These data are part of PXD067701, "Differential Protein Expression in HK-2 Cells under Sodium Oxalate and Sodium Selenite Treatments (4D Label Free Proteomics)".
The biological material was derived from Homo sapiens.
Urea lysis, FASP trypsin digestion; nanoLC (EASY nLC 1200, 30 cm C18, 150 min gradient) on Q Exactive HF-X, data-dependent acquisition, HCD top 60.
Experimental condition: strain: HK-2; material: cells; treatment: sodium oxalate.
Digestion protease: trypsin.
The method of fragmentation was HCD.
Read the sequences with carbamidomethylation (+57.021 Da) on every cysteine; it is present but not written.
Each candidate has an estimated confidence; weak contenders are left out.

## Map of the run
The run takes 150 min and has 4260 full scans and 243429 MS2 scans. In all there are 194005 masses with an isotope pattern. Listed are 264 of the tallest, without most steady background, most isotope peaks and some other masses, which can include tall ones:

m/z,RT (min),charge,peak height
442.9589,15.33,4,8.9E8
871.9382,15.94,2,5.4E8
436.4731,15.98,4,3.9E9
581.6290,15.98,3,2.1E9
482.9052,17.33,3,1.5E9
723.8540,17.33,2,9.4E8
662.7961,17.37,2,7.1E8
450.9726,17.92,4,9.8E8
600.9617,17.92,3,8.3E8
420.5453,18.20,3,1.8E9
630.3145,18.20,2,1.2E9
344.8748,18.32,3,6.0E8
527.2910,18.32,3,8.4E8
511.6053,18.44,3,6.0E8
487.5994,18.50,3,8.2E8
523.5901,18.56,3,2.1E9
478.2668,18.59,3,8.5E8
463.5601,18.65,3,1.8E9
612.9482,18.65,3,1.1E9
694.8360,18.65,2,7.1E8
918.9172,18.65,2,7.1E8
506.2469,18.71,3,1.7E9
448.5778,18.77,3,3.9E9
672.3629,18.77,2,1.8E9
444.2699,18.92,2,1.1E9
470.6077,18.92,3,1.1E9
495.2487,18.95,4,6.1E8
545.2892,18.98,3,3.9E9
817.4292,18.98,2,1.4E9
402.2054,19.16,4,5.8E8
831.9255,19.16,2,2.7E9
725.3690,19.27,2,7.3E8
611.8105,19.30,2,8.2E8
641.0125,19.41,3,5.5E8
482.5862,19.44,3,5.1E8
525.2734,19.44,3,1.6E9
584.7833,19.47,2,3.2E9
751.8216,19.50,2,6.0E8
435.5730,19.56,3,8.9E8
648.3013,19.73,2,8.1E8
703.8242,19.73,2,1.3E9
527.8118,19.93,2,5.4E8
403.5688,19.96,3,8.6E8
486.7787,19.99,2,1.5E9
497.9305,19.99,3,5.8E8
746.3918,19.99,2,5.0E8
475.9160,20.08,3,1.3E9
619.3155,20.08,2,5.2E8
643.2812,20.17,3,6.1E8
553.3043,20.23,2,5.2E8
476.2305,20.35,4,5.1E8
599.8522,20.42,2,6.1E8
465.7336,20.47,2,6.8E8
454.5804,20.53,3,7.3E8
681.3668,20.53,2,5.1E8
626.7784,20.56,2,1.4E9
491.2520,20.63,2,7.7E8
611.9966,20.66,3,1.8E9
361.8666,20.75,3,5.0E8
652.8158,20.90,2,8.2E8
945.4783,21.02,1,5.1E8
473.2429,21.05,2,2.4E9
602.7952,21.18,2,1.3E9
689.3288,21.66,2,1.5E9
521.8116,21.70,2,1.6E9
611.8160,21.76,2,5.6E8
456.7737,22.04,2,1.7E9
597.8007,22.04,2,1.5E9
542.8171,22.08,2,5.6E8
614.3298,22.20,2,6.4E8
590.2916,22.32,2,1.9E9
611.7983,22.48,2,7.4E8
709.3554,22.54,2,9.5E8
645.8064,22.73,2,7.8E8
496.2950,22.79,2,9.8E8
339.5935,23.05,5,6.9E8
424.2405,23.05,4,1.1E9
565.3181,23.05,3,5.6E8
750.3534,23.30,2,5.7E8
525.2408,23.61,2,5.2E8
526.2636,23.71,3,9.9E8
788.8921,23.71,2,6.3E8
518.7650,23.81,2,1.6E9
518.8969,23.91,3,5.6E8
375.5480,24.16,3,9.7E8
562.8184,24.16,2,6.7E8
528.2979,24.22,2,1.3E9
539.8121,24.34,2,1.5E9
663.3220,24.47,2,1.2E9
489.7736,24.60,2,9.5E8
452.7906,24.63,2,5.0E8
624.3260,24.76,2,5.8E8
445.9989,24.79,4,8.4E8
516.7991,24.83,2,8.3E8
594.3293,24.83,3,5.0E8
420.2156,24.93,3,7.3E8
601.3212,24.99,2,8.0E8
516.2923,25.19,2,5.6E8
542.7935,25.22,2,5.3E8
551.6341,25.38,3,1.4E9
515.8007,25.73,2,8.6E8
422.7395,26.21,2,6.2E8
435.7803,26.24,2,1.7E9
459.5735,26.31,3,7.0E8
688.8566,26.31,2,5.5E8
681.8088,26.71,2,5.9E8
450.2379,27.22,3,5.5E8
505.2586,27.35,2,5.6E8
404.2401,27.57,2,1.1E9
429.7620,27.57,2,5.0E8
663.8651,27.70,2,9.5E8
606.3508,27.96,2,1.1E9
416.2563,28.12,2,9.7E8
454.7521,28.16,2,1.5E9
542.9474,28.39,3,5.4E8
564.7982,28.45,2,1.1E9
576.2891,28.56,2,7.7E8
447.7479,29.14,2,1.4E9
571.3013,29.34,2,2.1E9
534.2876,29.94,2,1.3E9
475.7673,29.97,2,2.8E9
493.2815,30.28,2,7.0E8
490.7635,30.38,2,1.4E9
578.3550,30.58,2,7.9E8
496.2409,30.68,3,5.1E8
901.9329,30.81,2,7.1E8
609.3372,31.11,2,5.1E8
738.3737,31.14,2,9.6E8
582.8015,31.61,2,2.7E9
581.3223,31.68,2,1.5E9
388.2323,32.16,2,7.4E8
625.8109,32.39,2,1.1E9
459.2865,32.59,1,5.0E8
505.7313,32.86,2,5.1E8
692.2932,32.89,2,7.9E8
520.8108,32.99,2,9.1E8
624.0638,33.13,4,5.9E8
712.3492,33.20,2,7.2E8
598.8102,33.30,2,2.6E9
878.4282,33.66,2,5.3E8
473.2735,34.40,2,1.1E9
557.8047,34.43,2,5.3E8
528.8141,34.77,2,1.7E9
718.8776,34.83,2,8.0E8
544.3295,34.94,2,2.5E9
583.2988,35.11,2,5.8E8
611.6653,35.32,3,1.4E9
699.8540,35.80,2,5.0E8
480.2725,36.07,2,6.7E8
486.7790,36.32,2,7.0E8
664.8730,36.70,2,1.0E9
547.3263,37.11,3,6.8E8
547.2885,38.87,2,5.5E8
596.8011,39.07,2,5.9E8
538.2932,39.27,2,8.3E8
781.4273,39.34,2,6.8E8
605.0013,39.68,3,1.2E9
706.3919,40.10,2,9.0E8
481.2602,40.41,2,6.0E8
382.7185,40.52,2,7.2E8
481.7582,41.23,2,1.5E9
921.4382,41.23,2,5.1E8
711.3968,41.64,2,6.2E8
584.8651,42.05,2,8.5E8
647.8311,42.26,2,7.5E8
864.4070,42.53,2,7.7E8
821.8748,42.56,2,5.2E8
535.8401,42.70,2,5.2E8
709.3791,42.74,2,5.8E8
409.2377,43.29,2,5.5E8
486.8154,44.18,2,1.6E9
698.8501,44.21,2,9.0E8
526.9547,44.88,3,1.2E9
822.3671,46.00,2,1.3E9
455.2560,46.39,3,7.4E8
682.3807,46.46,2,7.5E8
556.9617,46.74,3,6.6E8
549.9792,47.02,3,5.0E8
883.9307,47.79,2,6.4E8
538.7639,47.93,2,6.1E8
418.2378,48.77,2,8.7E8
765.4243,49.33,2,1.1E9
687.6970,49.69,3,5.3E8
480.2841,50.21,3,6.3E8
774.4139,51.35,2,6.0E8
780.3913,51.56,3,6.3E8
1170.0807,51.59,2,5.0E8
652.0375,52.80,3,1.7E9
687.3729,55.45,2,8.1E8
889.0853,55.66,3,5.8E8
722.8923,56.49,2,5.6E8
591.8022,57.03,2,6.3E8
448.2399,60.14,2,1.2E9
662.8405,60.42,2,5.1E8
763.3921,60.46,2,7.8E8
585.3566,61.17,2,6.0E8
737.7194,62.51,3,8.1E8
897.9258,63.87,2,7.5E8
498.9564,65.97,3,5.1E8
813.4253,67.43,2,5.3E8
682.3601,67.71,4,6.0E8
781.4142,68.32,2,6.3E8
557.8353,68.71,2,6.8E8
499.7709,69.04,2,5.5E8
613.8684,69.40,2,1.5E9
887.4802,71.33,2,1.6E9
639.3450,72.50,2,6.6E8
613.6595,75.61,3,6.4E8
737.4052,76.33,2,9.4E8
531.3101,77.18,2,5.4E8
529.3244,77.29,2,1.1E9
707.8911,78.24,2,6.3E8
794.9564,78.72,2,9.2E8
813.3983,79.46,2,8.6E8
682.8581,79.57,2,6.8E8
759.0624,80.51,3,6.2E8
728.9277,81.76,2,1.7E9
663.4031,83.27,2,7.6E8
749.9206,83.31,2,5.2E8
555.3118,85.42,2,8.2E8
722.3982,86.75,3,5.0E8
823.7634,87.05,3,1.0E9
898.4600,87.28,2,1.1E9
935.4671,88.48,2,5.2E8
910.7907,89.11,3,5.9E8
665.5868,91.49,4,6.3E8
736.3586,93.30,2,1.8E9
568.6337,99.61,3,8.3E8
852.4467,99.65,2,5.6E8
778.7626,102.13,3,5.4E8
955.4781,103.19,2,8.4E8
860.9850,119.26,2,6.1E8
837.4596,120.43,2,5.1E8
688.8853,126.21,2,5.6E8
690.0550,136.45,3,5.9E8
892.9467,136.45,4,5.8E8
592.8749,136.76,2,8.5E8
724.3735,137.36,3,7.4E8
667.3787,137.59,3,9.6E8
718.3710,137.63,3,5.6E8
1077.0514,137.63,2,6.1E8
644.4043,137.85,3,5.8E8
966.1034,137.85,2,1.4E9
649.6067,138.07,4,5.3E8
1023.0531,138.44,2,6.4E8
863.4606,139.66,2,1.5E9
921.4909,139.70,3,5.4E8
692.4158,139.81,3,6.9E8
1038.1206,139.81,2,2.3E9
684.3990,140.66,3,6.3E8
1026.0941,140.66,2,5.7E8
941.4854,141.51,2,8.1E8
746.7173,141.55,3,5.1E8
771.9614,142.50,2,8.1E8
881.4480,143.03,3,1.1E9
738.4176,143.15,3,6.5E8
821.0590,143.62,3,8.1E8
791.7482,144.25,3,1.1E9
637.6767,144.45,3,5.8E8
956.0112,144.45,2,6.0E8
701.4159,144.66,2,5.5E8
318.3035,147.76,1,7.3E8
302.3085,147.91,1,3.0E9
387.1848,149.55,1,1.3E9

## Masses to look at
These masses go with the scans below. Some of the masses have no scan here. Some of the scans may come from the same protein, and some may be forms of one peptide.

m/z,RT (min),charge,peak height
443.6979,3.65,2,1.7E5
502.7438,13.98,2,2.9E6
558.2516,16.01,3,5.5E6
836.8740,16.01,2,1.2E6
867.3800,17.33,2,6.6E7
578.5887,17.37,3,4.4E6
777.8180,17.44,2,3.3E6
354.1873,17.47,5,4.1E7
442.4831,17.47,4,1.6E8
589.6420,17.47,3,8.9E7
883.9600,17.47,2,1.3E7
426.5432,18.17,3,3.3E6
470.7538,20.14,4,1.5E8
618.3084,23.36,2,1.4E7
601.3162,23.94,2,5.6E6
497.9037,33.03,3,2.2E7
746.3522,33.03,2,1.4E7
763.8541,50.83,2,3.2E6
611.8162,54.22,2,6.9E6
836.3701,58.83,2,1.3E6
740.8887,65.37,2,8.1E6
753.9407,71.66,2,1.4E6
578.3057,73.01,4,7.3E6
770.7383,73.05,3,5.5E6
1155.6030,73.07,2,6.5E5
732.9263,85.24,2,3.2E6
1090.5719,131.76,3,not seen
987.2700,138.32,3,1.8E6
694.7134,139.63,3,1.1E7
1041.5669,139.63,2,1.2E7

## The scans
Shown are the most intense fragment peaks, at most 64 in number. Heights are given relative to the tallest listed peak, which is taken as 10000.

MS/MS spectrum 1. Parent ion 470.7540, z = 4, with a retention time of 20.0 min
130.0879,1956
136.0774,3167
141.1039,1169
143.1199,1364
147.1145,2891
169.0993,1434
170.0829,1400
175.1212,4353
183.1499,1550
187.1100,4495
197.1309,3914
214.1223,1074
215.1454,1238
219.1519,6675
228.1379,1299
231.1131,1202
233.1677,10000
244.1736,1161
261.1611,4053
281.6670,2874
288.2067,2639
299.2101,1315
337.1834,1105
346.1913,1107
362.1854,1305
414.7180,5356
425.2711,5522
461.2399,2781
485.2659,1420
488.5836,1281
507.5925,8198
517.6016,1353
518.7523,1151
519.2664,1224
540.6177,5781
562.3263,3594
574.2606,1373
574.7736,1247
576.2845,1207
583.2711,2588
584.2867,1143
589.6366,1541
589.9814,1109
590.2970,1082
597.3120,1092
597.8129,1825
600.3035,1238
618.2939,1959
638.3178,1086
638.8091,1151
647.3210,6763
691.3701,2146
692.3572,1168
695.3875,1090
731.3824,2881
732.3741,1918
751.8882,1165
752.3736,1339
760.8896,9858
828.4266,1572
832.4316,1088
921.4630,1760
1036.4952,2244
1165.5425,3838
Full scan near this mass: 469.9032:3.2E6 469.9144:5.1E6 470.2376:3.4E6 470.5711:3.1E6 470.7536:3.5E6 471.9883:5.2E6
Proposed sequence: IFVGGIKEDTEEHHLR
How sure: weak
Alternatives: LFVGGIKEDTEEHHLR, weak
Mass alone cannot separate the I and L versions.
Source protein: Heterogeneous nuclear ribonucleoproteins A2/B1 (HNRNPA2B1, P22626) (or a close relative)
Fragment assignments, assuming the first:
  175.1212 y(1)
  288.2067 y(2)
  425.2711 y(3)
  562.3263 y(4)
  281.6670 y(4)(2+)
  691.3701 y(5)
  346.1913 y(5)(2+)
  921.4630 y(7)
  461.2399 y(7)(2+)
  1036.4952 y(8)
  518.7523 y(8)(2+)
  1165.5425 y(9)
  583.2711 y(9)(2+)
  647.3210 y(10)(2+)
  732.3741 y(12)(2+)
  488.5836 y(12)(3+)
  760.8896 y(13)(2+)
  507.5925 y(13)(3+)
  540.6177 y(14)(3+)
  589.6366 y(15)(3+)
  261.1611 b(2)
  337.1834 y(5)-H2O(2+)
  574.2606 y(9)-H2O(2+)
  638.3178 y(10)-H2O(2+)
  638.8091 y(10)-NH3(2+)
  751.8882 y(13)-H2O(2+)
  752.3736 y(13)-NH3(2+)
  233.1677 a(2)
  214.1223 int(VGG)
  228.1379 int(GGI)
  299.2101 int(GIK)

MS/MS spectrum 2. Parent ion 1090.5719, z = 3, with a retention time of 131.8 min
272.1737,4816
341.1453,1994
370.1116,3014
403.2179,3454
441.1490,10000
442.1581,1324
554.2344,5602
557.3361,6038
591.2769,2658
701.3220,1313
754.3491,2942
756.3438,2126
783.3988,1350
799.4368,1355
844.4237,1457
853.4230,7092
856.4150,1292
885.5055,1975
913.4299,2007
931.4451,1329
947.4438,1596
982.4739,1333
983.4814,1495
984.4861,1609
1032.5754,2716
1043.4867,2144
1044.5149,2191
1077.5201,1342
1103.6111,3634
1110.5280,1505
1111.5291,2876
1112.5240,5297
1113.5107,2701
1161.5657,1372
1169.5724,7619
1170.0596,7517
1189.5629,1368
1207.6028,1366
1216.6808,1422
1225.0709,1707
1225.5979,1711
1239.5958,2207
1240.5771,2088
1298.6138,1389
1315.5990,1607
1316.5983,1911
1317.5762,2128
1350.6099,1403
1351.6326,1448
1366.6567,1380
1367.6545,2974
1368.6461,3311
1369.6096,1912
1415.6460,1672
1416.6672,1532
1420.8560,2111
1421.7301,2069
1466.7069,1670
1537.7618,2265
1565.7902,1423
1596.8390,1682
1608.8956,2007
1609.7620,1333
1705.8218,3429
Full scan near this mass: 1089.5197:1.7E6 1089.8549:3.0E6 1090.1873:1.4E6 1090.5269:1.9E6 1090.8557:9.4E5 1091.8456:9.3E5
Proposed sequence: no reliable match

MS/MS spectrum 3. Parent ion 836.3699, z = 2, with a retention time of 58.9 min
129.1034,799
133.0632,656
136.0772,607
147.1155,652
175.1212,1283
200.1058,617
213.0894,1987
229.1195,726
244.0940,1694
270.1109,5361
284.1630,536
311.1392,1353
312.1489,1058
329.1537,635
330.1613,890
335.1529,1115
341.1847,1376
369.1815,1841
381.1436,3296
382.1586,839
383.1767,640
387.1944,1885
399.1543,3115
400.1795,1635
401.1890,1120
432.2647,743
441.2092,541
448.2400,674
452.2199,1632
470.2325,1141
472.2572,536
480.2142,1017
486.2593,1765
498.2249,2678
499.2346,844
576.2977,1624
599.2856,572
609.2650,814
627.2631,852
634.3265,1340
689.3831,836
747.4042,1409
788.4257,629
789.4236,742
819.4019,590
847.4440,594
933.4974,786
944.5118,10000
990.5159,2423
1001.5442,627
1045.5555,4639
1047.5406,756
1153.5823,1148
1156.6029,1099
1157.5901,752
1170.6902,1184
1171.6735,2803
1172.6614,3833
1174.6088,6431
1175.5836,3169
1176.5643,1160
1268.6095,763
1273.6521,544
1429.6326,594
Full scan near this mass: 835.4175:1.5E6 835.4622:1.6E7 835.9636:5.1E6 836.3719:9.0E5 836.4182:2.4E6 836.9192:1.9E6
Proposed sequence: DQCDYGWLSDASVR
How sure: strong
Alternatives: n/a
Source protein: Versican core protein (VCAN, P13611)
Fragment assignments:
  175.1212 y(1)
  432.2647 y(4)
  634.3265 y(6)
  747.4042 y(7)
  933.4974 y(8)
  990.5159 y(9)
  1153.5823 y(10)
  1268.6095 y(11)
  244.0940 b(2)
  136.0772 imm. Y

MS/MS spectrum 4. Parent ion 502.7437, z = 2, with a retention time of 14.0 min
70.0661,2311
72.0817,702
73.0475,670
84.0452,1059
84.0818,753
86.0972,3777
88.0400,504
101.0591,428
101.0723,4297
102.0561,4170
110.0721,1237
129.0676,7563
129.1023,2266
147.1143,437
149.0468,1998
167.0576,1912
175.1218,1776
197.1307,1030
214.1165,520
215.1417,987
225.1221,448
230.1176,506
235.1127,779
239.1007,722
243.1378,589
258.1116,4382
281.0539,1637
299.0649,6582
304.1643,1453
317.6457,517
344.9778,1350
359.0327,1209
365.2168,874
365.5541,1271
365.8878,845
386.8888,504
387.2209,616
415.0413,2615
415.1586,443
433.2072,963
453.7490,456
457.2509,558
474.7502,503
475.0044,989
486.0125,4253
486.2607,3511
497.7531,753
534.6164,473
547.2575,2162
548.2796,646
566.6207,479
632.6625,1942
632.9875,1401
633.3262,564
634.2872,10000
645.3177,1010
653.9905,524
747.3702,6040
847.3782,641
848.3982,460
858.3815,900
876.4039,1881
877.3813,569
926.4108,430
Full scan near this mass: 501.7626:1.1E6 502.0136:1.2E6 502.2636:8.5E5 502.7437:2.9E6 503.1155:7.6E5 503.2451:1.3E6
Proposed sequence: GAELSNEER
How sure: very strong
Alternatives: n/a
Source protein: 14-3-3 protein zeta/delta (YWHAZ, P63104) (or a close relative)
Fragment assignments:
  175.1218 y(1)
  304.1643 y(2)
  433.2072 y(3)
  547.2575 y(4)
  634.2872 y(5)
  317.6457 y(5)(2+)
  747.3702 y(6)
  876.4039 y(7)
  129.0676 b(2)
  258.1116 b(3)
  101.0723 a(2)
  230.1176 a(3)
  215.1417 int(EL-CO)
  243.1378 int(EL)
  84.0452 imm. E-H2O
  86.0972 imm. L/I
  102.0561 imm. E

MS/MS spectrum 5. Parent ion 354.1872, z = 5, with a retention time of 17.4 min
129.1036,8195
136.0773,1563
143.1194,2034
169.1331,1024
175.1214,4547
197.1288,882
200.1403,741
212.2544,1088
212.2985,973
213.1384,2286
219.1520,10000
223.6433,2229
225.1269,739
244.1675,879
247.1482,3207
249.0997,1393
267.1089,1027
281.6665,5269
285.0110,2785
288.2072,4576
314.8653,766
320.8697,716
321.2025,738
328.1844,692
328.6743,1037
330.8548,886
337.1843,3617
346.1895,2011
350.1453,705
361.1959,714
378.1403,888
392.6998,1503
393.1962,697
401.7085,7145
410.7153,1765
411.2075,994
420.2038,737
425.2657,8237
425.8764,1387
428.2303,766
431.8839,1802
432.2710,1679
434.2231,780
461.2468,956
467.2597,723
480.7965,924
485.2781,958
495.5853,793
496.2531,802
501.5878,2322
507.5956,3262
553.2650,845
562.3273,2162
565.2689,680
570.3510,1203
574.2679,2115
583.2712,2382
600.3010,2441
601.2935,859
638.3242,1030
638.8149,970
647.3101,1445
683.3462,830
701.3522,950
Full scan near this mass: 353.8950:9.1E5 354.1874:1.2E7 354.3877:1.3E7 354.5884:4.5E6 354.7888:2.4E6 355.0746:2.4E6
Proposed sequence: FVGGIKEDTEEHHLR
How sure: very strong
Alternatives: n/a
Source protein: Heterogeneous nuclear ribonucleoproteins A2/B1 (HNRNPA2B1, P22626) (or a close relative)
Fragment assignments:
  175.1214 y(1)
  288.2072 y(2)
  425.2657 y(3)
  213.1384 y(3)(2+)
  562.3273 y(4)
  281.6665 y(4)(2+)
  346.1895 y(5)(2+)
  410.7153 y(6)(2+)
  583.2712 y(9)(2+)
  647.3101 y(10)(2+)
  431.8839 y(10)(3+)
  507.5956 y(13)(3+)
  247.1482 b(2)
  361.1959 b(4)
  337.1843 y(5)-H2O(2+)
  401.7085 y(6)-H2O(2+)
  574.2679 y(9)-H2O(2+)
  638.3242 y(10)-H2O(2+)
  638.8149 y(10)-NH3(2+)
  219.1520 a(2)

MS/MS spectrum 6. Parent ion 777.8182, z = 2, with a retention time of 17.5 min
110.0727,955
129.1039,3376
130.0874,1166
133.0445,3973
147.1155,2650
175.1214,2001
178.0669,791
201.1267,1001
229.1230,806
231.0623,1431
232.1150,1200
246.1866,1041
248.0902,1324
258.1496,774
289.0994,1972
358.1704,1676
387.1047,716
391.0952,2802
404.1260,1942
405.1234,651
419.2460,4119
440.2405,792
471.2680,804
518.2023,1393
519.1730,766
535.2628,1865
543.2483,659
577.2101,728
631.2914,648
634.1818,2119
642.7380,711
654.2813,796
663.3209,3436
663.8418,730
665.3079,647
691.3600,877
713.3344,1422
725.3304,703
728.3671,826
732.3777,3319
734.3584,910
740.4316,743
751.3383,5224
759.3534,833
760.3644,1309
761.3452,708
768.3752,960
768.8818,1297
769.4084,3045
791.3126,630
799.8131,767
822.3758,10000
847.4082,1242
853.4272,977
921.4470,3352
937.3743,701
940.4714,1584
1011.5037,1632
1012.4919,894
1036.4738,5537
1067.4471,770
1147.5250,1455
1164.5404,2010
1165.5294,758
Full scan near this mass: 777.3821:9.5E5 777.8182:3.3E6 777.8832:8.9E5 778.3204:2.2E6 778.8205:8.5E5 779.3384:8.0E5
Proposed sequence: DDCQDVASECEVK
How sure: very strong
Alternatives: n/a
Source protein: Thioredoxin (TXN, P10599)
Fragment assignments:
  147.1155 y(1)
  246.1866 y(2)
  535.2628 y(4)
  751.3383 y(6)
  822.3758 y(7)
  921.4470 y(8)
  1036.4738 y(9)
  1164.5404 y(10)
  231.0623 b(2)
  391.0952 b(3)
  634.1818 b(5)
  129.1039 y(1)-H2O
  130.0874 y(1)-NH3
  1147.5250 y(10)-NH3
  654.2813 y(11)-NH3(2+)
  258.1496 int(VAS)
  404.1260 int(DCQ)
  133.0445 imm. C(cam)

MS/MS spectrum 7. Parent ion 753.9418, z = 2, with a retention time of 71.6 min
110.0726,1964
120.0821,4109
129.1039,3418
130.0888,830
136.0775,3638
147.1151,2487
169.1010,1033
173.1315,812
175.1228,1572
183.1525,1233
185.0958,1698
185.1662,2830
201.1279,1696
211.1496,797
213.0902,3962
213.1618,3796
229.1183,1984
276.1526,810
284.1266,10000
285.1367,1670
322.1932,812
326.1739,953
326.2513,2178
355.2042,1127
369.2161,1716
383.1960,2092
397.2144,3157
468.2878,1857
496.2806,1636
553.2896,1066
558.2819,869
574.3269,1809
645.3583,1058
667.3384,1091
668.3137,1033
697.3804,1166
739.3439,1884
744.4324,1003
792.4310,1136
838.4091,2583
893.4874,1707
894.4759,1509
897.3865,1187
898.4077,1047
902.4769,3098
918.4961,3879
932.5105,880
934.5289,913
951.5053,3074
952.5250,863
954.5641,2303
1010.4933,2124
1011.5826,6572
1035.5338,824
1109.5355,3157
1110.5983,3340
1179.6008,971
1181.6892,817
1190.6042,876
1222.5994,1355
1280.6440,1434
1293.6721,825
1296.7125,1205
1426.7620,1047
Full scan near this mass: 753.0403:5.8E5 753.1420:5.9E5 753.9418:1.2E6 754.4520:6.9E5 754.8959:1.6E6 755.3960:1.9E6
Proposed sequence: LPDAVGPIVQLQEK
How sure: very strong
Alternatives: n/a
Source protein: KH domain-containing RNA-binding protein QKI (QKI, Q96PU8)
Fragment assignments:
  147.1151 y(1)
  276.1526 y(2)
  645.3583 y(5)
  744.4324 y(6)
  954.5641 y(8)
  1011.5826 y(9)
  1181.6892 y(11)
  1296.7125 y(12)
  697.3804 y(13)(2+)
  326.1739 b(3)
  397.2144 b(4)
  496.2806 b(5)
  553.2896 b(6)
  129.1039 y(1)-H2O
  130.0888 y(1)-NH3
  183.1525 a(2)
  369.2161 a(4)
  284.1266 int(PDA)
  383.1960 int(PDAV)

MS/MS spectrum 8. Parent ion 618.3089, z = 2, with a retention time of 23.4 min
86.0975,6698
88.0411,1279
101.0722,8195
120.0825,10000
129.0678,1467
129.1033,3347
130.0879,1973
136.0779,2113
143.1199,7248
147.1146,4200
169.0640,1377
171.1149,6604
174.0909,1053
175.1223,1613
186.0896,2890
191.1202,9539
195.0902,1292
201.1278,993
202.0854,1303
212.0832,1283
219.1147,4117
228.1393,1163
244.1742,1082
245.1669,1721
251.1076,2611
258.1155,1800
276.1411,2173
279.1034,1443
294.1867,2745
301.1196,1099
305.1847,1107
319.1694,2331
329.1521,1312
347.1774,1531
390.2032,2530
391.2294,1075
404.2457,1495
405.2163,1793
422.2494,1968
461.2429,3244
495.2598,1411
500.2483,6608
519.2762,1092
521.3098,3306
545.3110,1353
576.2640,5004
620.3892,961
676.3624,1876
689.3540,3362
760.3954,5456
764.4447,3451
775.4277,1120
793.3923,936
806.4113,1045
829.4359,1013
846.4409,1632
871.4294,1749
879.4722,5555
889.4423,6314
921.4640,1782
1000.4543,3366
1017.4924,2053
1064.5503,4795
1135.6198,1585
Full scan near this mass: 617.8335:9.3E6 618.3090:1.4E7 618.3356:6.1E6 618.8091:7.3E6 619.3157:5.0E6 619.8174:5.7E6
Proposed sequence: AFQEALDAAGDK
How sure: very strong
Alternatives: n/a
Source protein: Thioredoxin (TXN, P10599)
Fragment assignments:
  147.1146 y(1)
  319.1694 y(3)
  390.2032 y(4)
  461.2429 y(5)
  576.2640 y(6)
  689.3540 y(7)
  760.3954 y(8)
  889.4423 y(9)
  1017.4924 y(10)
  219.1147 b(2)
  347.1774 b(3)
  129.1033 y(1)-H2O
  130.0879 y(1)-NH3
  871.4294 y(9)-H2O
  1000.4543 y(10)-NH3
  500.2483 y(10)-H2O(2+)
  191.1202 a(2)
  129.0678 int(AG)
  329.1521 int(QEA)
  86.0975 imm. L/I
  88.0411 imm. D
  101.0722 imm. Q
  120.0825 imm. F

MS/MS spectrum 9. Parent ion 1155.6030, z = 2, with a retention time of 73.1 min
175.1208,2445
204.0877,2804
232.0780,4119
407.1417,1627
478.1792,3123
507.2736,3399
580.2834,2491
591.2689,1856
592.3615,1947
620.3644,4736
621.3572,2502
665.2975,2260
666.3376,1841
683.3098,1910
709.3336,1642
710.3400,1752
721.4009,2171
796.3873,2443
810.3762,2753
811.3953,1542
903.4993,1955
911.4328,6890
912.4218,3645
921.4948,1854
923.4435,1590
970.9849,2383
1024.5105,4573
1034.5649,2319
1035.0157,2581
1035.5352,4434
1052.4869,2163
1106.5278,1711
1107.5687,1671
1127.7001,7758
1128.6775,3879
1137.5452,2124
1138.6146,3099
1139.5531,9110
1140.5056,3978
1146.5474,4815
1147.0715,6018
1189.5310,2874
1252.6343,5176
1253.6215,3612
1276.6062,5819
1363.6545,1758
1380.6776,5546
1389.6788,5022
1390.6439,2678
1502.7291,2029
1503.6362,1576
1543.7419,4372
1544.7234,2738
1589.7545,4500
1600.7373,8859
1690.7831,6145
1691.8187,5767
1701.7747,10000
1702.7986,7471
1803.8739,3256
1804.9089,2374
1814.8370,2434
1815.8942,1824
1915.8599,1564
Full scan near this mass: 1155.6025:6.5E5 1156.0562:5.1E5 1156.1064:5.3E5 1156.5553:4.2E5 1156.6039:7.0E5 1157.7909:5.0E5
Proposed sequence: LQGAHLTSILSHEEQMFVNR
How sure: very strong
Alternatives: n/a
Source protein: Versican core protein (VCAN, P13611)
Fragment assignments:
  175.1208 y(1)
  666.3376 y(5)
  923.4435 y(7)
  1052.4869 y(8)
  1189.5310 y(9)
  1389.6788 y(11)
  1502.7291 y(12)
  1589.7545 y(13)
  1803.8739 y(15)
  970.9849 y(16)(2+)
  1035.0157 y(18)(2+)
  507.2736 b(5)
  721.4009 b(7)
  903.4993 b(9)-H2O
  1147.0715 prec-NH3(2+)

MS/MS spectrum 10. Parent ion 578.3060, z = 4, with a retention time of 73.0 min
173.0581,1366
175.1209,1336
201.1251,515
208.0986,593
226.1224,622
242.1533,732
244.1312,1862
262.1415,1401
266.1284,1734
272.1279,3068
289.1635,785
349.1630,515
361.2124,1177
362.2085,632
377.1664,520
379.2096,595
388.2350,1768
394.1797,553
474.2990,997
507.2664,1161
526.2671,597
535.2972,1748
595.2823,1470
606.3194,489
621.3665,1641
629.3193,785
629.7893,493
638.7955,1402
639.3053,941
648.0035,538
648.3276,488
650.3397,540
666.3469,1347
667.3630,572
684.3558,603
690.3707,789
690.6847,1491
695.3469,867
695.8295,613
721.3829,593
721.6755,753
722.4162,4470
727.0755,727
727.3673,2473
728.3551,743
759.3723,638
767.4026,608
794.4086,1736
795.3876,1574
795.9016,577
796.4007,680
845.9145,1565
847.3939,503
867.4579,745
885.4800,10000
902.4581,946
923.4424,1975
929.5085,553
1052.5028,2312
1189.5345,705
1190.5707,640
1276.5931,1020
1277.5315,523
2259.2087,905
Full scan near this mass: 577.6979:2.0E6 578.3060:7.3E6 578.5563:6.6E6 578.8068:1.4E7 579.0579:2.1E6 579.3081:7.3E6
Same neutral mass as scan 9, at another charge and at about the same time. Recurring here: that scan's b(5), y(1), y(5), y(7), y(8) and y(9).
Proposed sequence: LQGAHLTSILSHEEQMFVNR
How sure: very strong
Alternatives: n/a
Source protein: Versican core protein (VCAN, P13611)
Fragment assignments:
  175.1209 y(1)
  289.1635 y(2)
  388.2350 y(3)
  535.2972 y(4)
  666.3469 y(5)
  794.4086 y(6)
  923.4424 y(7)
  1052.5028 y(8)
  1189.5345 y(9)
  595.2823 y(9)(2+)
  1276.5931 y(10)
  638.7955 y(10)(2+)
  695.3469 y(11)(2+)
  795.3876 y(13)(2+)
  845.9145 y(14)(2+)
  902.4581 y(15)(2+)
  242.1533 b(2)
  507.2664 b(5)
  361.2124 b(7)(2+)
  629.7893 y(10)-H2O(2+)
  266.1284 int(GAH)
  379.2096 int(GAHL)

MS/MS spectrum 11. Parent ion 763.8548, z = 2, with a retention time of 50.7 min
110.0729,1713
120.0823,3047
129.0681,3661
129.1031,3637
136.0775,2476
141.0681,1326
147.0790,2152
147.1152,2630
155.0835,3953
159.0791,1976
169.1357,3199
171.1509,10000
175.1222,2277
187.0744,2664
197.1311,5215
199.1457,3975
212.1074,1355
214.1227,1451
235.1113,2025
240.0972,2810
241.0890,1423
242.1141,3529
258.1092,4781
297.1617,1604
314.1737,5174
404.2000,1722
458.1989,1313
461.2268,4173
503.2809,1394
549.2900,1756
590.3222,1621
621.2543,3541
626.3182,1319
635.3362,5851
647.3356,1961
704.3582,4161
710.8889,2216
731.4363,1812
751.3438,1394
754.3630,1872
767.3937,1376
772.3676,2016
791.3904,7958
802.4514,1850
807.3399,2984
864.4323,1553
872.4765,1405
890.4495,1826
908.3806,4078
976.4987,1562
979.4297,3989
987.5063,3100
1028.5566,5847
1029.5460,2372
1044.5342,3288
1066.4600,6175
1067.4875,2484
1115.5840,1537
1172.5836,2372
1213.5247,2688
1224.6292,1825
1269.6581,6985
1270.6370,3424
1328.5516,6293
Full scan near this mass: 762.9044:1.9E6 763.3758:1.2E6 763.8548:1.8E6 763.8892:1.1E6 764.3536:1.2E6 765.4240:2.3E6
Proposed sequence: VVDFSATWCGPCK
How sure: very strong
Alternatives: n/a
Source protein: Thioredoxin (TXN, P10599)
Fragment assignments:
  147.1152 y(1)
  404.2000 y(3)
  461.2268 y(4)
  621.2543 y(5)
  807.3399 y(6)
  908.3806 y(7)
  979.4297 y(8)
  1213.5247 y(10)
  1328.5516 y(11)
  199.1457 b(2)
  314.1737 b(3)
  1066.4600 b(9)
  129.1031 y(1)-H2O
  171.1509 a(2)
  120.0823 imm. F

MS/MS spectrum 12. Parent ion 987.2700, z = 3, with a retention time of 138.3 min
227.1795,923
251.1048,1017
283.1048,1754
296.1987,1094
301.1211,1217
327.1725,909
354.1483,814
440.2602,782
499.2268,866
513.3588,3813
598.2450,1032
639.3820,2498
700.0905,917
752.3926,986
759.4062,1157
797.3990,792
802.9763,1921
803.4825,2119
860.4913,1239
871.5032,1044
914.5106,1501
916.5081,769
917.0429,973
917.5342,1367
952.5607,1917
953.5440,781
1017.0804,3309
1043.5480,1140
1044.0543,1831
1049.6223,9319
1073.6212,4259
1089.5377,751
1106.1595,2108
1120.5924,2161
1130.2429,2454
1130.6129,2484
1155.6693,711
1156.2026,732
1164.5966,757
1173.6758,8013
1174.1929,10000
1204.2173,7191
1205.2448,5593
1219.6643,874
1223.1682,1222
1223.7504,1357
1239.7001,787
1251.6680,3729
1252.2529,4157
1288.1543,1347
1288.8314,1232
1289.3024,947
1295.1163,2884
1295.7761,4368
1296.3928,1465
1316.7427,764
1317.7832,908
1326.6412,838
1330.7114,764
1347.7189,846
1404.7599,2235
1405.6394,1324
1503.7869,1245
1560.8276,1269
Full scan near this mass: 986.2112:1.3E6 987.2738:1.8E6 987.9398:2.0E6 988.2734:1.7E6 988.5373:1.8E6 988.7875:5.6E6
Proposed sequence: IITGPAPVLPPAALR[Dimethyl]TPTPAGPTIMPLIR
How sure: very weak
Alternatives: n/a
Source protein: KH domain-containing RNA-binding protein QKI (QKI, Q96PU8), if the peptide is right
Fragment assignments:
  917.0429 y(17)(2+)
  952.5607 y(18)(2+)
  1049.6223 y(20)(2+)
  1106.1595 y(21)(2+)
  1204.2173 y(23)(2+)
  227.1795 b(2)

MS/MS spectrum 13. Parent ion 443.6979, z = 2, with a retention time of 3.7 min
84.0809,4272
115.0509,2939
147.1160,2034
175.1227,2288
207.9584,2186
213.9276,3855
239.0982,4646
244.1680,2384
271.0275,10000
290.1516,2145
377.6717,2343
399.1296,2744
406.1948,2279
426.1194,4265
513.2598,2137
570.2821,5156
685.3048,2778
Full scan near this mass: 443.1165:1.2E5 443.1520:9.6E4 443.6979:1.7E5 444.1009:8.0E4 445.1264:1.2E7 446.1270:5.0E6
Proposed sequence: GGSDGGGSHR
How sure: strong
Alternatives: n/a
Source protein: CD99 antigen (CD99, P14209)
Fragment assignments:
  513.2598 y(5)
  570.2821 y(6)
  685.3048 y(7)
  115.0509 b(2)
  377.6717 y(8)-H2O(2+)

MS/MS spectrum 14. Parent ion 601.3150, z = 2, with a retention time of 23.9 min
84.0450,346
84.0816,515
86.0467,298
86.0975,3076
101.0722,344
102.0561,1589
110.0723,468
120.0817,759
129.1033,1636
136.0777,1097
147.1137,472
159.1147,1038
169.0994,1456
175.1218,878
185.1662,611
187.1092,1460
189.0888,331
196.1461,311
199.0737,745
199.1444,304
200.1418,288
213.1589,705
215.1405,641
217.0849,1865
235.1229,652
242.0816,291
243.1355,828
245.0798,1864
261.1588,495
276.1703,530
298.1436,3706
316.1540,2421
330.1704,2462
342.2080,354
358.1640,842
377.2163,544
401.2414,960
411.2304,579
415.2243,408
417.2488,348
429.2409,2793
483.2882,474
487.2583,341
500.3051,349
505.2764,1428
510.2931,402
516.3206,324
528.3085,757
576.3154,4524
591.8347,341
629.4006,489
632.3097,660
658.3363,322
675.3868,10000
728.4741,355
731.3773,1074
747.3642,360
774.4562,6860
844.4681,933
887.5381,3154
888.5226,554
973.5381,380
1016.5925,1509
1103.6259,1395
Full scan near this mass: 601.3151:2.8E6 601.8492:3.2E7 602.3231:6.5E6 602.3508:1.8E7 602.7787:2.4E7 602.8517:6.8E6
Proposed sequence: DEILVNAADNK
How sure: moderate
Alternatives: n/a
Source protein: DNA topoisomerase 2-alpha (TOP2A, P11388) (or a close relative), if the peptide is right
Fragment assignments:
  147.1137 y(1)
  261.1588 y(2)
  632.3097 y(6)
  731.3773 y(7)
  844.4681 y(8)
  245.0798 b(2)
  358.1640 b(3)
  129.1033 y(1)-H2O
  217.0849 a(2)
  330.1704 a(3)
  84.0450 imm. E-H2O
  84.0816 imm. K-NH3
  86.0975 imm. L/I
  102.0561 imm. E

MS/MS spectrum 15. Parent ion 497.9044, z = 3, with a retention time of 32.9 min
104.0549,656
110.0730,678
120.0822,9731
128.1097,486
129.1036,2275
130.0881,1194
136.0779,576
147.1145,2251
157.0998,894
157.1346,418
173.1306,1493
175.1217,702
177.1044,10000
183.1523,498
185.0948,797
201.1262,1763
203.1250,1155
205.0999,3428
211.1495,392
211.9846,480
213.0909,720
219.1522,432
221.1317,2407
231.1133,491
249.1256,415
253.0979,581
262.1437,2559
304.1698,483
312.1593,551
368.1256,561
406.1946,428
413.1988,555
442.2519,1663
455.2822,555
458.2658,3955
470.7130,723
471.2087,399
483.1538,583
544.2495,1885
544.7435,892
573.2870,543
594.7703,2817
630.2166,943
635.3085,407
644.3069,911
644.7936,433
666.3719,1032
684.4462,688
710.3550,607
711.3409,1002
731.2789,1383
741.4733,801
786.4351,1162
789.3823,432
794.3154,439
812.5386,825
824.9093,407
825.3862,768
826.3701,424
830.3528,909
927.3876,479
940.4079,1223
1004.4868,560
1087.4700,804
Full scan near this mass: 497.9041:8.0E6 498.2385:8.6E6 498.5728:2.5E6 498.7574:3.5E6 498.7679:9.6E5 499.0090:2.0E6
Proposed sequence: GFVTFDDHDPVDK
How sure: very strong
Alternatives: n/a
Source protein: Heterogeneous nuclear ribonucleoproteins A2/B1 (HNRNPA2B1, P22626)
Fragment assignments:
  147.1145 y(1)
  262.1437 y(2)
  458.2658 y(4)
  710.3550 y(6)
  825.3862 y(7)
  413.1988 y(7)(2+)
  940.4079 y(8)
  470.7130 y(8)(2+)
  544.2495 y(9)(2+)
  594.7703 y(10)(2+)
  644.3069 y(11)(2+)
  205.0999 b(2)
  304.1698 b(3)
  129.1036 y(1)-H2O
  130.0881 y(1)-NH3
  177.1044 a(2)
  173.1306 int(VT-CO)
  185.0948 int(DP-CO)
  201.1262 int(VT)
  213.0909 int(DP)
  221.1317 int(TF-CO)
  249.1256 int(TF)
  253.0979 int(DH)
  312.1593 int(DPV)
  368.1256 int(DDH)
  483.1538 int(DDHD)
  110.0730 imm. H
  120.0822 imm. F

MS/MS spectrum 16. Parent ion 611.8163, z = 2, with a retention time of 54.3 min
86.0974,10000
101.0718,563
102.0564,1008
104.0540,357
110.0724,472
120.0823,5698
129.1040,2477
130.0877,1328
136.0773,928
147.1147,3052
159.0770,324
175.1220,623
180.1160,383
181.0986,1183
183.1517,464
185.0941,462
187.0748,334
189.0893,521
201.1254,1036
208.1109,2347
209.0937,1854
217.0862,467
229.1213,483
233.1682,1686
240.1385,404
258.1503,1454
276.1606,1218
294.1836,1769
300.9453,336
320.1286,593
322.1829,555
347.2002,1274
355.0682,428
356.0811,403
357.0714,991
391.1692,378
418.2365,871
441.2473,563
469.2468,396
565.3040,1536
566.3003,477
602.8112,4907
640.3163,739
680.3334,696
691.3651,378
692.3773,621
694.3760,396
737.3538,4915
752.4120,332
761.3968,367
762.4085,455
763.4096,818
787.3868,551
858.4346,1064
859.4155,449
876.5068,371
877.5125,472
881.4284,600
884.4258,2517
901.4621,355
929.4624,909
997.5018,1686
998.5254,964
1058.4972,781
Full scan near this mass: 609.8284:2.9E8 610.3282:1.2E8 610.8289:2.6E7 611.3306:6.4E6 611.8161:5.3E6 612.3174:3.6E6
Proposed sequence: QPLFGDFAAEK
How sure: very strong
Alternatives: n/a
Source protein: Ribosome biogenesis regulatory protein homolog (RRS1, Q15050)
Fragment assignments:
  147.1147 y(1)
  276.1606 y(2)
  347.2002 y(3)
  418.2365 y(4)
  565.3040 y(5)
  680.3334 y(6)
  737.3538 y(7)
  884.4258 y(8)
  997.5018 y(9)
  129.1040 y(1)-H2O
  130.0877 y(1)-NH3
  258.1503 y(2)-H2O
  208.1109 b(2)-H2O
  209.0937 b(2)-NH3
  322.1829 b(3)-NH3
  469.2468 b(4)-NH3
  640.3163 b(6)-H2O
  787.3868 b(7)-H2O
  858.4346 b(8)-H2O
  859.4155 b(8)-NH3
  929.4624 b(9)-H2O
  1058.4972 b(10)-H2O
  101.0718 a(1)
  602.8112 prec-H2O(2+)
  320.1286 int(FGD)
  391.1692 int(GDFA)
  86.0974 imm. L/I
  102.0564 imm. E
  120.0823 imm. F

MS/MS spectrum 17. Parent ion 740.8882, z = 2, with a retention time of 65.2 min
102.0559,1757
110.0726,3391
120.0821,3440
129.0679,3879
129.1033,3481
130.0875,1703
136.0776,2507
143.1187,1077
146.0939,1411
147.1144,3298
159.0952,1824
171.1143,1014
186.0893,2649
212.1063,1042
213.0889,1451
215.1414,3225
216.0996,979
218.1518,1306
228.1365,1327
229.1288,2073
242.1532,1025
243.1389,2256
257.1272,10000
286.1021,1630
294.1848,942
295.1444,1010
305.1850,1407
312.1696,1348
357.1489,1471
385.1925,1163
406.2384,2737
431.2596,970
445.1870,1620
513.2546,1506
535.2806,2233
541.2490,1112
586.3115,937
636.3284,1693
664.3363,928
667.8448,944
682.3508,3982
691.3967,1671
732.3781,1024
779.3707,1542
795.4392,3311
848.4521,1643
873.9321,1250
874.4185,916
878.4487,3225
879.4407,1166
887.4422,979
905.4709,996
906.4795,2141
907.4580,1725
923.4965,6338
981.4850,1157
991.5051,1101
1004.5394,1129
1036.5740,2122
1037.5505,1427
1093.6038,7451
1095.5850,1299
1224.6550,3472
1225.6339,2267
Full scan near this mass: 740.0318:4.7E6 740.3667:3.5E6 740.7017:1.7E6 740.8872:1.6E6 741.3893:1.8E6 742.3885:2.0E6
Proposed sequence: AGQMGIQLFETSAK
How sure: very strong
Alternatives: n/a
Source protein: Ras-related protein Rab-35 (RAB35, Q15286)
Fragment assignments:
  147.1144 y(1)
  218.1518 y(2)
  305.1850 y(3)
  406.2384 y(4)
  535.2806 y(5)
  682.3508 y(6)
  795.4392 y(7)
  923.4965 y(8)
  1036.5740 y(9)
  1093.6038 y(10)
  1224.6550 y(11)
  129.0679 b(2)
  257.1272 b(3)
  445.1870 b(5)
  129.1033 y(1)-H2O
  130.0875 y(1)-NH3
  664.3363 y(6)-H2O
  905.4709 y(8)-H2O
  906.4795 y(8)-NH3
  667.8448 y(12)-H2O(2+)
  541.2490 b(6)-NH3
  229.1288 a(3)
  732.3781 prec-NH3(2+)
  143.1187 int(GI-CO)
  171.1143 int(GI)
  186.0893 int(GQ)
  242.1532 int(IQ)
  102.0559 imm. E
  120.0821 imm. F

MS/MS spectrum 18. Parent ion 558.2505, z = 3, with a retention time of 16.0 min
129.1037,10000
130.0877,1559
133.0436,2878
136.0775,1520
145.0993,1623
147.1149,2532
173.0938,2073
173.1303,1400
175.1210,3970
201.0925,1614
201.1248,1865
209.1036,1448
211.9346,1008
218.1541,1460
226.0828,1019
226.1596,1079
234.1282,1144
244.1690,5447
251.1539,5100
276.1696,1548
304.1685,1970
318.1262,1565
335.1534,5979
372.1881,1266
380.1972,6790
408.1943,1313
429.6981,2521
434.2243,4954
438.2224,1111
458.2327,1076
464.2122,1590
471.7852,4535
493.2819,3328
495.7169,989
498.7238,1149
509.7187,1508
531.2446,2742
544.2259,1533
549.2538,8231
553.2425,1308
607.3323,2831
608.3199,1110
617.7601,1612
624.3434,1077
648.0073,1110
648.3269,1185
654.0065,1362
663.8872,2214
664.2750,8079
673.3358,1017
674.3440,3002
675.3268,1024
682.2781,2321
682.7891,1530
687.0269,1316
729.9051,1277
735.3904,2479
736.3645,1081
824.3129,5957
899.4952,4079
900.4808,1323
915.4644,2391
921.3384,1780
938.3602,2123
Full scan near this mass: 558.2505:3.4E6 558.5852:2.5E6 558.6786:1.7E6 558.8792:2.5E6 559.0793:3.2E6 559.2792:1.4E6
Proposed sequence: LHEINQNCDDVCR
How sure: very strong
Alternatives: n/a
Source protein: Ras-related protein Rab-35 (RAB35, Q15286)
Fragment assignments:
  175.1210 y(1)
  335.1534 y(2)
  434.2243 y(3)
  549.2538 y(4)
  664.2750 y(5)
  824.3129 y(6)
  938.3602 y(7)
  251.1539 b(2)
  380.1972 b(3)
  493.2819 b(4)
  607.3323 b(5)
  304.1685 b(5)(2+)
  735.3904 b(6)
  318.1262 y(2)-NH3
  209.1036 y(3)-NH3(2+)
  531.2446 y(4)-H2O
  921.3384 y(7)-NH3
  133.0436 imm. C(cam)

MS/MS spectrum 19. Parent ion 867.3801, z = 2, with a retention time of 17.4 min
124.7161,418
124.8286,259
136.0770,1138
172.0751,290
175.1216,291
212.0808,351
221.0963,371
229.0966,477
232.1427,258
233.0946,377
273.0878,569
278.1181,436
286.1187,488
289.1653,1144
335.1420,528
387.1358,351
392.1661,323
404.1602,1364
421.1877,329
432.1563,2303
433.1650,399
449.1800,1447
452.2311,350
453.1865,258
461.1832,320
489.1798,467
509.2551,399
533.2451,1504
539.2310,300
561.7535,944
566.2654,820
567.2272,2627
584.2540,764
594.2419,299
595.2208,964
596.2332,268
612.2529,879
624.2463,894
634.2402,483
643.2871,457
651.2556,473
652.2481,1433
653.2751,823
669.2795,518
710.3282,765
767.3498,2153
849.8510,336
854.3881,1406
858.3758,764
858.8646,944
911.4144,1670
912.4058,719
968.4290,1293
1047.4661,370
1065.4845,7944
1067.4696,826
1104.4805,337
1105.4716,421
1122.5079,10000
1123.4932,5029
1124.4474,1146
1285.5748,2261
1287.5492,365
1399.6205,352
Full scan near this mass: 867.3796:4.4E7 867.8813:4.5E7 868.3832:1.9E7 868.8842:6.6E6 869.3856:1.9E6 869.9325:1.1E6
Proposed sequence: YGGGNYGPGGSGGSGGYGGR
How sure: very strong
Alternatives: n/a
Source protein: Heterogeneous nuclear ribonucleoproteins A2/B1 (HNRNPA2B1, P22626)
Fragment assignments:
  175.1216 y(1)
  232.1427 y(2)
  289.1653 y(3)
  452.2311 y(4)
  509.2551 y(5)
  566.2654 y(6)
  710.3282 y(8)
  767.3498 y(9)
  854.3881 y(10)
  911.4144 y(11)
  968.4290 y(12)
  1065.4845 y(13)
  533.2451 y(13)(2+)
  1122.5079 y(14)
  561.7535 y(14)(2+)
  1285.5748 y(15)
  643.2871 y(15)(2+)
  1399.6205 y(16)
  221.0963 b(2)
  278.1181 b(3)
  335.1420 b(4)
  449.1800 b(5)
  612.2529 b(6)
  669.2795 b(7)
  1047.4661 y(13)-H2O
  1104.4805 y(14)-H2O
  1105.4716 y(14)-NH3
  432.1563 b(5)-NH3
  594.2419 b(6)-H2O
  595.2208 b(6)-NH3
  651.2556 b(7)-H2O
  652.2481 b(7)-NH3
  421.1877 a(5)
  584.2540 a(6)
  858.3758 prec-H2O(2+)
  858.8646 prec-NH3(2+)
  172.0751 int(GN)
  229.0966 int(GGN)
  286.1187 int(GGGN)
  136.0770 imm. Y

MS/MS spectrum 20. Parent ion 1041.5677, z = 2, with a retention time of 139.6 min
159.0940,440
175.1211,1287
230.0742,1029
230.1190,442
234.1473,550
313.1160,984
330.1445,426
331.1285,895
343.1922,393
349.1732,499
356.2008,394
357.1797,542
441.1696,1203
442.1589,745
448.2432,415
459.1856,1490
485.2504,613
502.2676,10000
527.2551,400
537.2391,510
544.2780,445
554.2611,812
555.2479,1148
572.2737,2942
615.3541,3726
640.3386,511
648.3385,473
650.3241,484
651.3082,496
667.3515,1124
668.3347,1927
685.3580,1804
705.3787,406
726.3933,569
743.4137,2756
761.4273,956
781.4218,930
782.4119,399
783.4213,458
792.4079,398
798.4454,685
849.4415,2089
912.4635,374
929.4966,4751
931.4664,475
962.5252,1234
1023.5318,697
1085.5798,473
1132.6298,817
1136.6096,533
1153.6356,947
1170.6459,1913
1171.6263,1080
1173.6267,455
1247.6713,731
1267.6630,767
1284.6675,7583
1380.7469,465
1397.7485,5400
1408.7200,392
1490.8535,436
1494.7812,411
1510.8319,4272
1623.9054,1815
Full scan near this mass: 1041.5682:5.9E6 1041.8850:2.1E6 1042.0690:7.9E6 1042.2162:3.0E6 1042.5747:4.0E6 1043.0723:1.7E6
Proposed sequence: DNTQLLINQLWQLPTER
How sure: very strong
Alternatives: n/a
Source protein: Ribosome biogenesis regulatory protein homolog (RRS1, Q15050)
Fragment assignments:
  175.1211 y(1)
  502.2676 y(4)
  615.3541 y(5)
  743.4137 y(6)
  929.4966 y(7)
  1170.6459 y(9)
  1284.6675 y(10)
  1397.7485 y(11)
  1510.8319 y(12)
  331.1285 b(3)
  459.1856 b(4)
  572.2737 b(5)
  685.3580 b(6)
  798.4454 b(7)
  1153.6356 b(10)
  726.3933 y(6)-NH3
  912.4635 y(7)-NH3
  1267.6630 y(10)-NH3
  1380.7469 y(11)-NH3
  313.1160 b(3)-H2O
  442.1589 b(4)-NH3
  554.2611 b(5)-H2O
  555.2479 b(5)-NH3
  667.3515 b(6)-H2O
  668.3347 b(6)-NH3
  781.4218 b(7)-NH3
  1023.5318 b(9)-NH3
  1136.6096 b(10)-NH3
  544.2780 a(5)
  159.0940 imm. W

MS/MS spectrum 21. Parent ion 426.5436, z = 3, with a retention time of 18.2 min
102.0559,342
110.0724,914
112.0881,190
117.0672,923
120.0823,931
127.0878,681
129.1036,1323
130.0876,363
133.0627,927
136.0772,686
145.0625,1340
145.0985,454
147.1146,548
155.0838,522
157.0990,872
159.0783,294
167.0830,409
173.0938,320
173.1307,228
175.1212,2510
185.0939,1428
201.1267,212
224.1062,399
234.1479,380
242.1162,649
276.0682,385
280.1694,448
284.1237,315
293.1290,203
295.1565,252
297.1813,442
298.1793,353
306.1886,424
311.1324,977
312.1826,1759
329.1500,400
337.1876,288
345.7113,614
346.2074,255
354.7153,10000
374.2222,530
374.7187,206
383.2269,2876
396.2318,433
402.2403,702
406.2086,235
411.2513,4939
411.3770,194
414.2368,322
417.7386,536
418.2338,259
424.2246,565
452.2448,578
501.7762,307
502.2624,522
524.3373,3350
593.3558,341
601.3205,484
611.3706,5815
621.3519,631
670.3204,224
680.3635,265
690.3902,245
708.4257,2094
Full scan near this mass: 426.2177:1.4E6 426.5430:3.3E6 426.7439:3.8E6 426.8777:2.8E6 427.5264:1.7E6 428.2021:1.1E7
Proposed sequence: DCVVMRDPASK
How sure: strong
Alternatives: n/a
Source protein: Heterogeneous nuclear ribonucleoproteins A2/B1 (HNRNPA2B1, P22626)
Fragment assignments:
  147.1146 y(1)
  234.1479 y(2)
  402.2403 y(4)
  337.1876 y(6)(2+)
  452.2448 y(8)(2+)
  501.7762 y(9)(2+)
  276.0682 b(2)
  129.1036 y(1)-H2O
  130.0876 y(1)-NH3
  112.0881 imm. R-NH3

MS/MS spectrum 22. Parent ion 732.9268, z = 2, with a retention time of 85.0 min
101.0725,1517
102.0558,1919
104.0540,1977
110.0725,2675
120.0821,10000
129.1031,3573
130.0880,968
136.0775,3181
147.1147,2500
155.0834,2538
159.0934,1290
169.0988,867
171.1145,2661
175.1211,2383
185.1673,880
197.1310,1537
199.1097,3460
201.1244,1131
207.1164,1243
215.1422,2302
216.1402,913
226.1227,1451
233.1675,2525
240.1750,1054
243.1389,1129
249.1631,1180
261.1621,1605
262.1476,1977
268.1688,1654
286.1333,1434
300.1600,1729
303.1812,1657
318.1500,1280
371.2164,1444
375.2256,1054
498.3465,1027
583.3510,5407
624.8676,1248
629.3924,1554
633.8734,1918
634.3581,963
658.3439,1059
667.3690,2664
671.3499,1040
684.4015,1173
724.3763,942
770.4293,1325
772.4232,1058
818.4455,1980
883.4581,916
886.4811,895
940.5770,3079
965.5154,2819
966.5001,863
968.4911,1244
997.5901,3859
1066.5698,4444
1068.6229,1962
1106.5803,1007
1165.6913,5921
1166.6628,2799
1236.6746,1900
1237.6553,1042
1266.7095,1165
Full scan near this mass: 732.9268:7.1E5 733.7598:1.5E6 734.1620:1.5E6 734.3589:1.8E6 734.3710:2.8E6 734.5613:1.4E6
Proposed sequence: TPTPAGPTIMPLIR
How sure: very strong
Alternatives: n/a
Source protein: KH domain-containing RNA-binding protein QKI (QKI, Q96PU8)
Fragment assignments:
  175.1211 y(1)
  498.3465 y(4)
  629.3924 y(5)
  940.5770 y(8)
  997.5901 y(9)
  1068.6229 y(10)
  1165.6913 y(11)
  583.3510 y(11)(2+)
  633.8734 y(12)(2+)
  199.1097 b(2)
  300.1600 b(3)
  624.8676 y(12)-H2O(2+)
  818.4455 b(9)-H2O
  171.1145 a(2)
  226.1227 int(PAG)
  104.0540 imm. M

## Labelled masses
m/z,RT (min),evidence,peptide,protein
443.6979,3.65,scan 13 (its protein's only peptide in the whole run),GGSDGGGSHR,CD99 (rests on one peptide)
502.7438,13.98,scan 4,GAELSNEER,YWHAZ (or a close relative)
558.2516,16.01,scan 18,LHEINQNCDDVCR,RAB35
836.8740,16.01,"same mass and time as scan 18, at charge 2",LHEINQNCDDVCR,RAB35
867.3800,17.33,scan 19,YGGGNYGPGGSGGSGGYGGR,HNRNPA2B1
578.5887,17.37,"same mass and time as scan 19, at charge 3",YGGGNYGPGGSGGSGGYGGR,HNRNPA2B1
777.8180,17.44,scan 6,DDCQDVASECEVK,TXN
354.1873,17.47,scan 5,FVGGIKEDTEEHHLR,HNRNPA2B1 (or a close relative)
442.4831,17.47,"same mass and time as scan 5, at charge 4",FVGGIKEDTEEHHLR,HNRNPA2B1 (or a close relative)
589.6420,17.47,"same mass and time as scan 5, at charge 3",FVGGIKEDTEEHHLR,HNRNPA2B1 (or a close relative)
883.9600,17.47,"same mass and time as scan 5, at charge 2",FVGGIKEDTEEHHLR,HNRNPA2B1 (or a close relative)
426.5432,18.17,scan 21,DCVVMRDPASK,HNRNPA2B1
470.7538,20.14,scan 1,IFVGGIKEDTEEHHLR (I or L uncertain),HNRNPA2B1 (or a close relative)
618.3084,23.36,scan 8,AFQEALDAAGDK,TXN
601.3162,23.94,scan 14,DEILVNAADNK (uncertain),"TOP2A (or a close relative), if the peptide is right"
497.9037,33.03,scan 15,GFVTFDDHDPVDK,HNRNPA2B1
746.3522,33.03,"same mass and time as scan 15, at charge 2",GFVTFDDHDPVDK,HNRNPA2B1
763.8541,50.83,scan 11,VVDFSATWCGPCK,TXN
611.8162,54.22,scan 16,QPLFGDFAAEK,RRS1
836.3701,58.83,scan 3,DQCDYGWLSDASVR,VCAN
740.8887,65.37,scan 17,AGQMGIQLFETSAK,RAB35
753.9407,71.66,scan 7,LPDAVGPIVQLQEK,QKI
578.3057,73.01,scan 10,LQGAHLTSILSHEEQMFVNR,VCAN
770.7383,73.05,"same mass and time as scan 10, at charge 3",LQGAHLTSILSHEEQMFVNR,VCAN
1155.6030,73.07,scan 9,LQGAHLTSILSHEEQMFVNR,VCAN
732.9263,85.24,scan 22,TPTPAGPTIMPLIR,QKI
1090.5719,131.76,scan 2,not assigned,-
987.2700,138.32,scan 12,IITGPAPVLPPAALR[Dimethyl]TPTPAGPTIMPLIR (only a guess),"QKI, if the peptide is right"
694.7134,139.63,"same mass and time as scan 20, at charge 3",DNTQLLINQLWQLPTER,RRS1
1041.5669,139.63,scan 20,DNTQLLINQLWQLPTER,RRS1

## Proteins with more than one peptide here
- Scans 1, 5, 15, 19 and 21: 5 peptides of Heterogeneous nuclear ribonucleoproteins A2/B1 (HNRNPA2B1, P22626). These scans cover residues 49-59, 114-129, 156-168 and 331-350 of its 353 residues. 2 of the peptides could also come from a close relative.
- Scans 3, 9 and 10: 2 peptides of Versican core protein (VCAN, P13611). These scans cover residues 292-305 and 3199-3218 of its 3396 residues.
- Scans 6, 8 and 11: 3 peptides of Thioredoxin (TXN, P10599). These scans cover residues 10-21, 24-36 and 60-72 of its 105 residues.
- Scans 7 and 22: 2 peptides of KH domain-containing RNA-binding protein QKI (QKI, Q96PU8). These scans cover residues 72-85 and 243-256 of its 341 residues. Scan 12 may belong here too.
- Scans 16 and 20: 2 peptides of Ribosome biogenesis regulatory protein homolog (RRS1, Q15050). These scans cover residues 67-83 and 255-265 of its 365 residues.
- Scans 17 and 18: 2 peptides of Ras-related protein Rab-35 (RAB35, Q15286). These scans cover residues 103-115 and 139-152 of its 201 residues.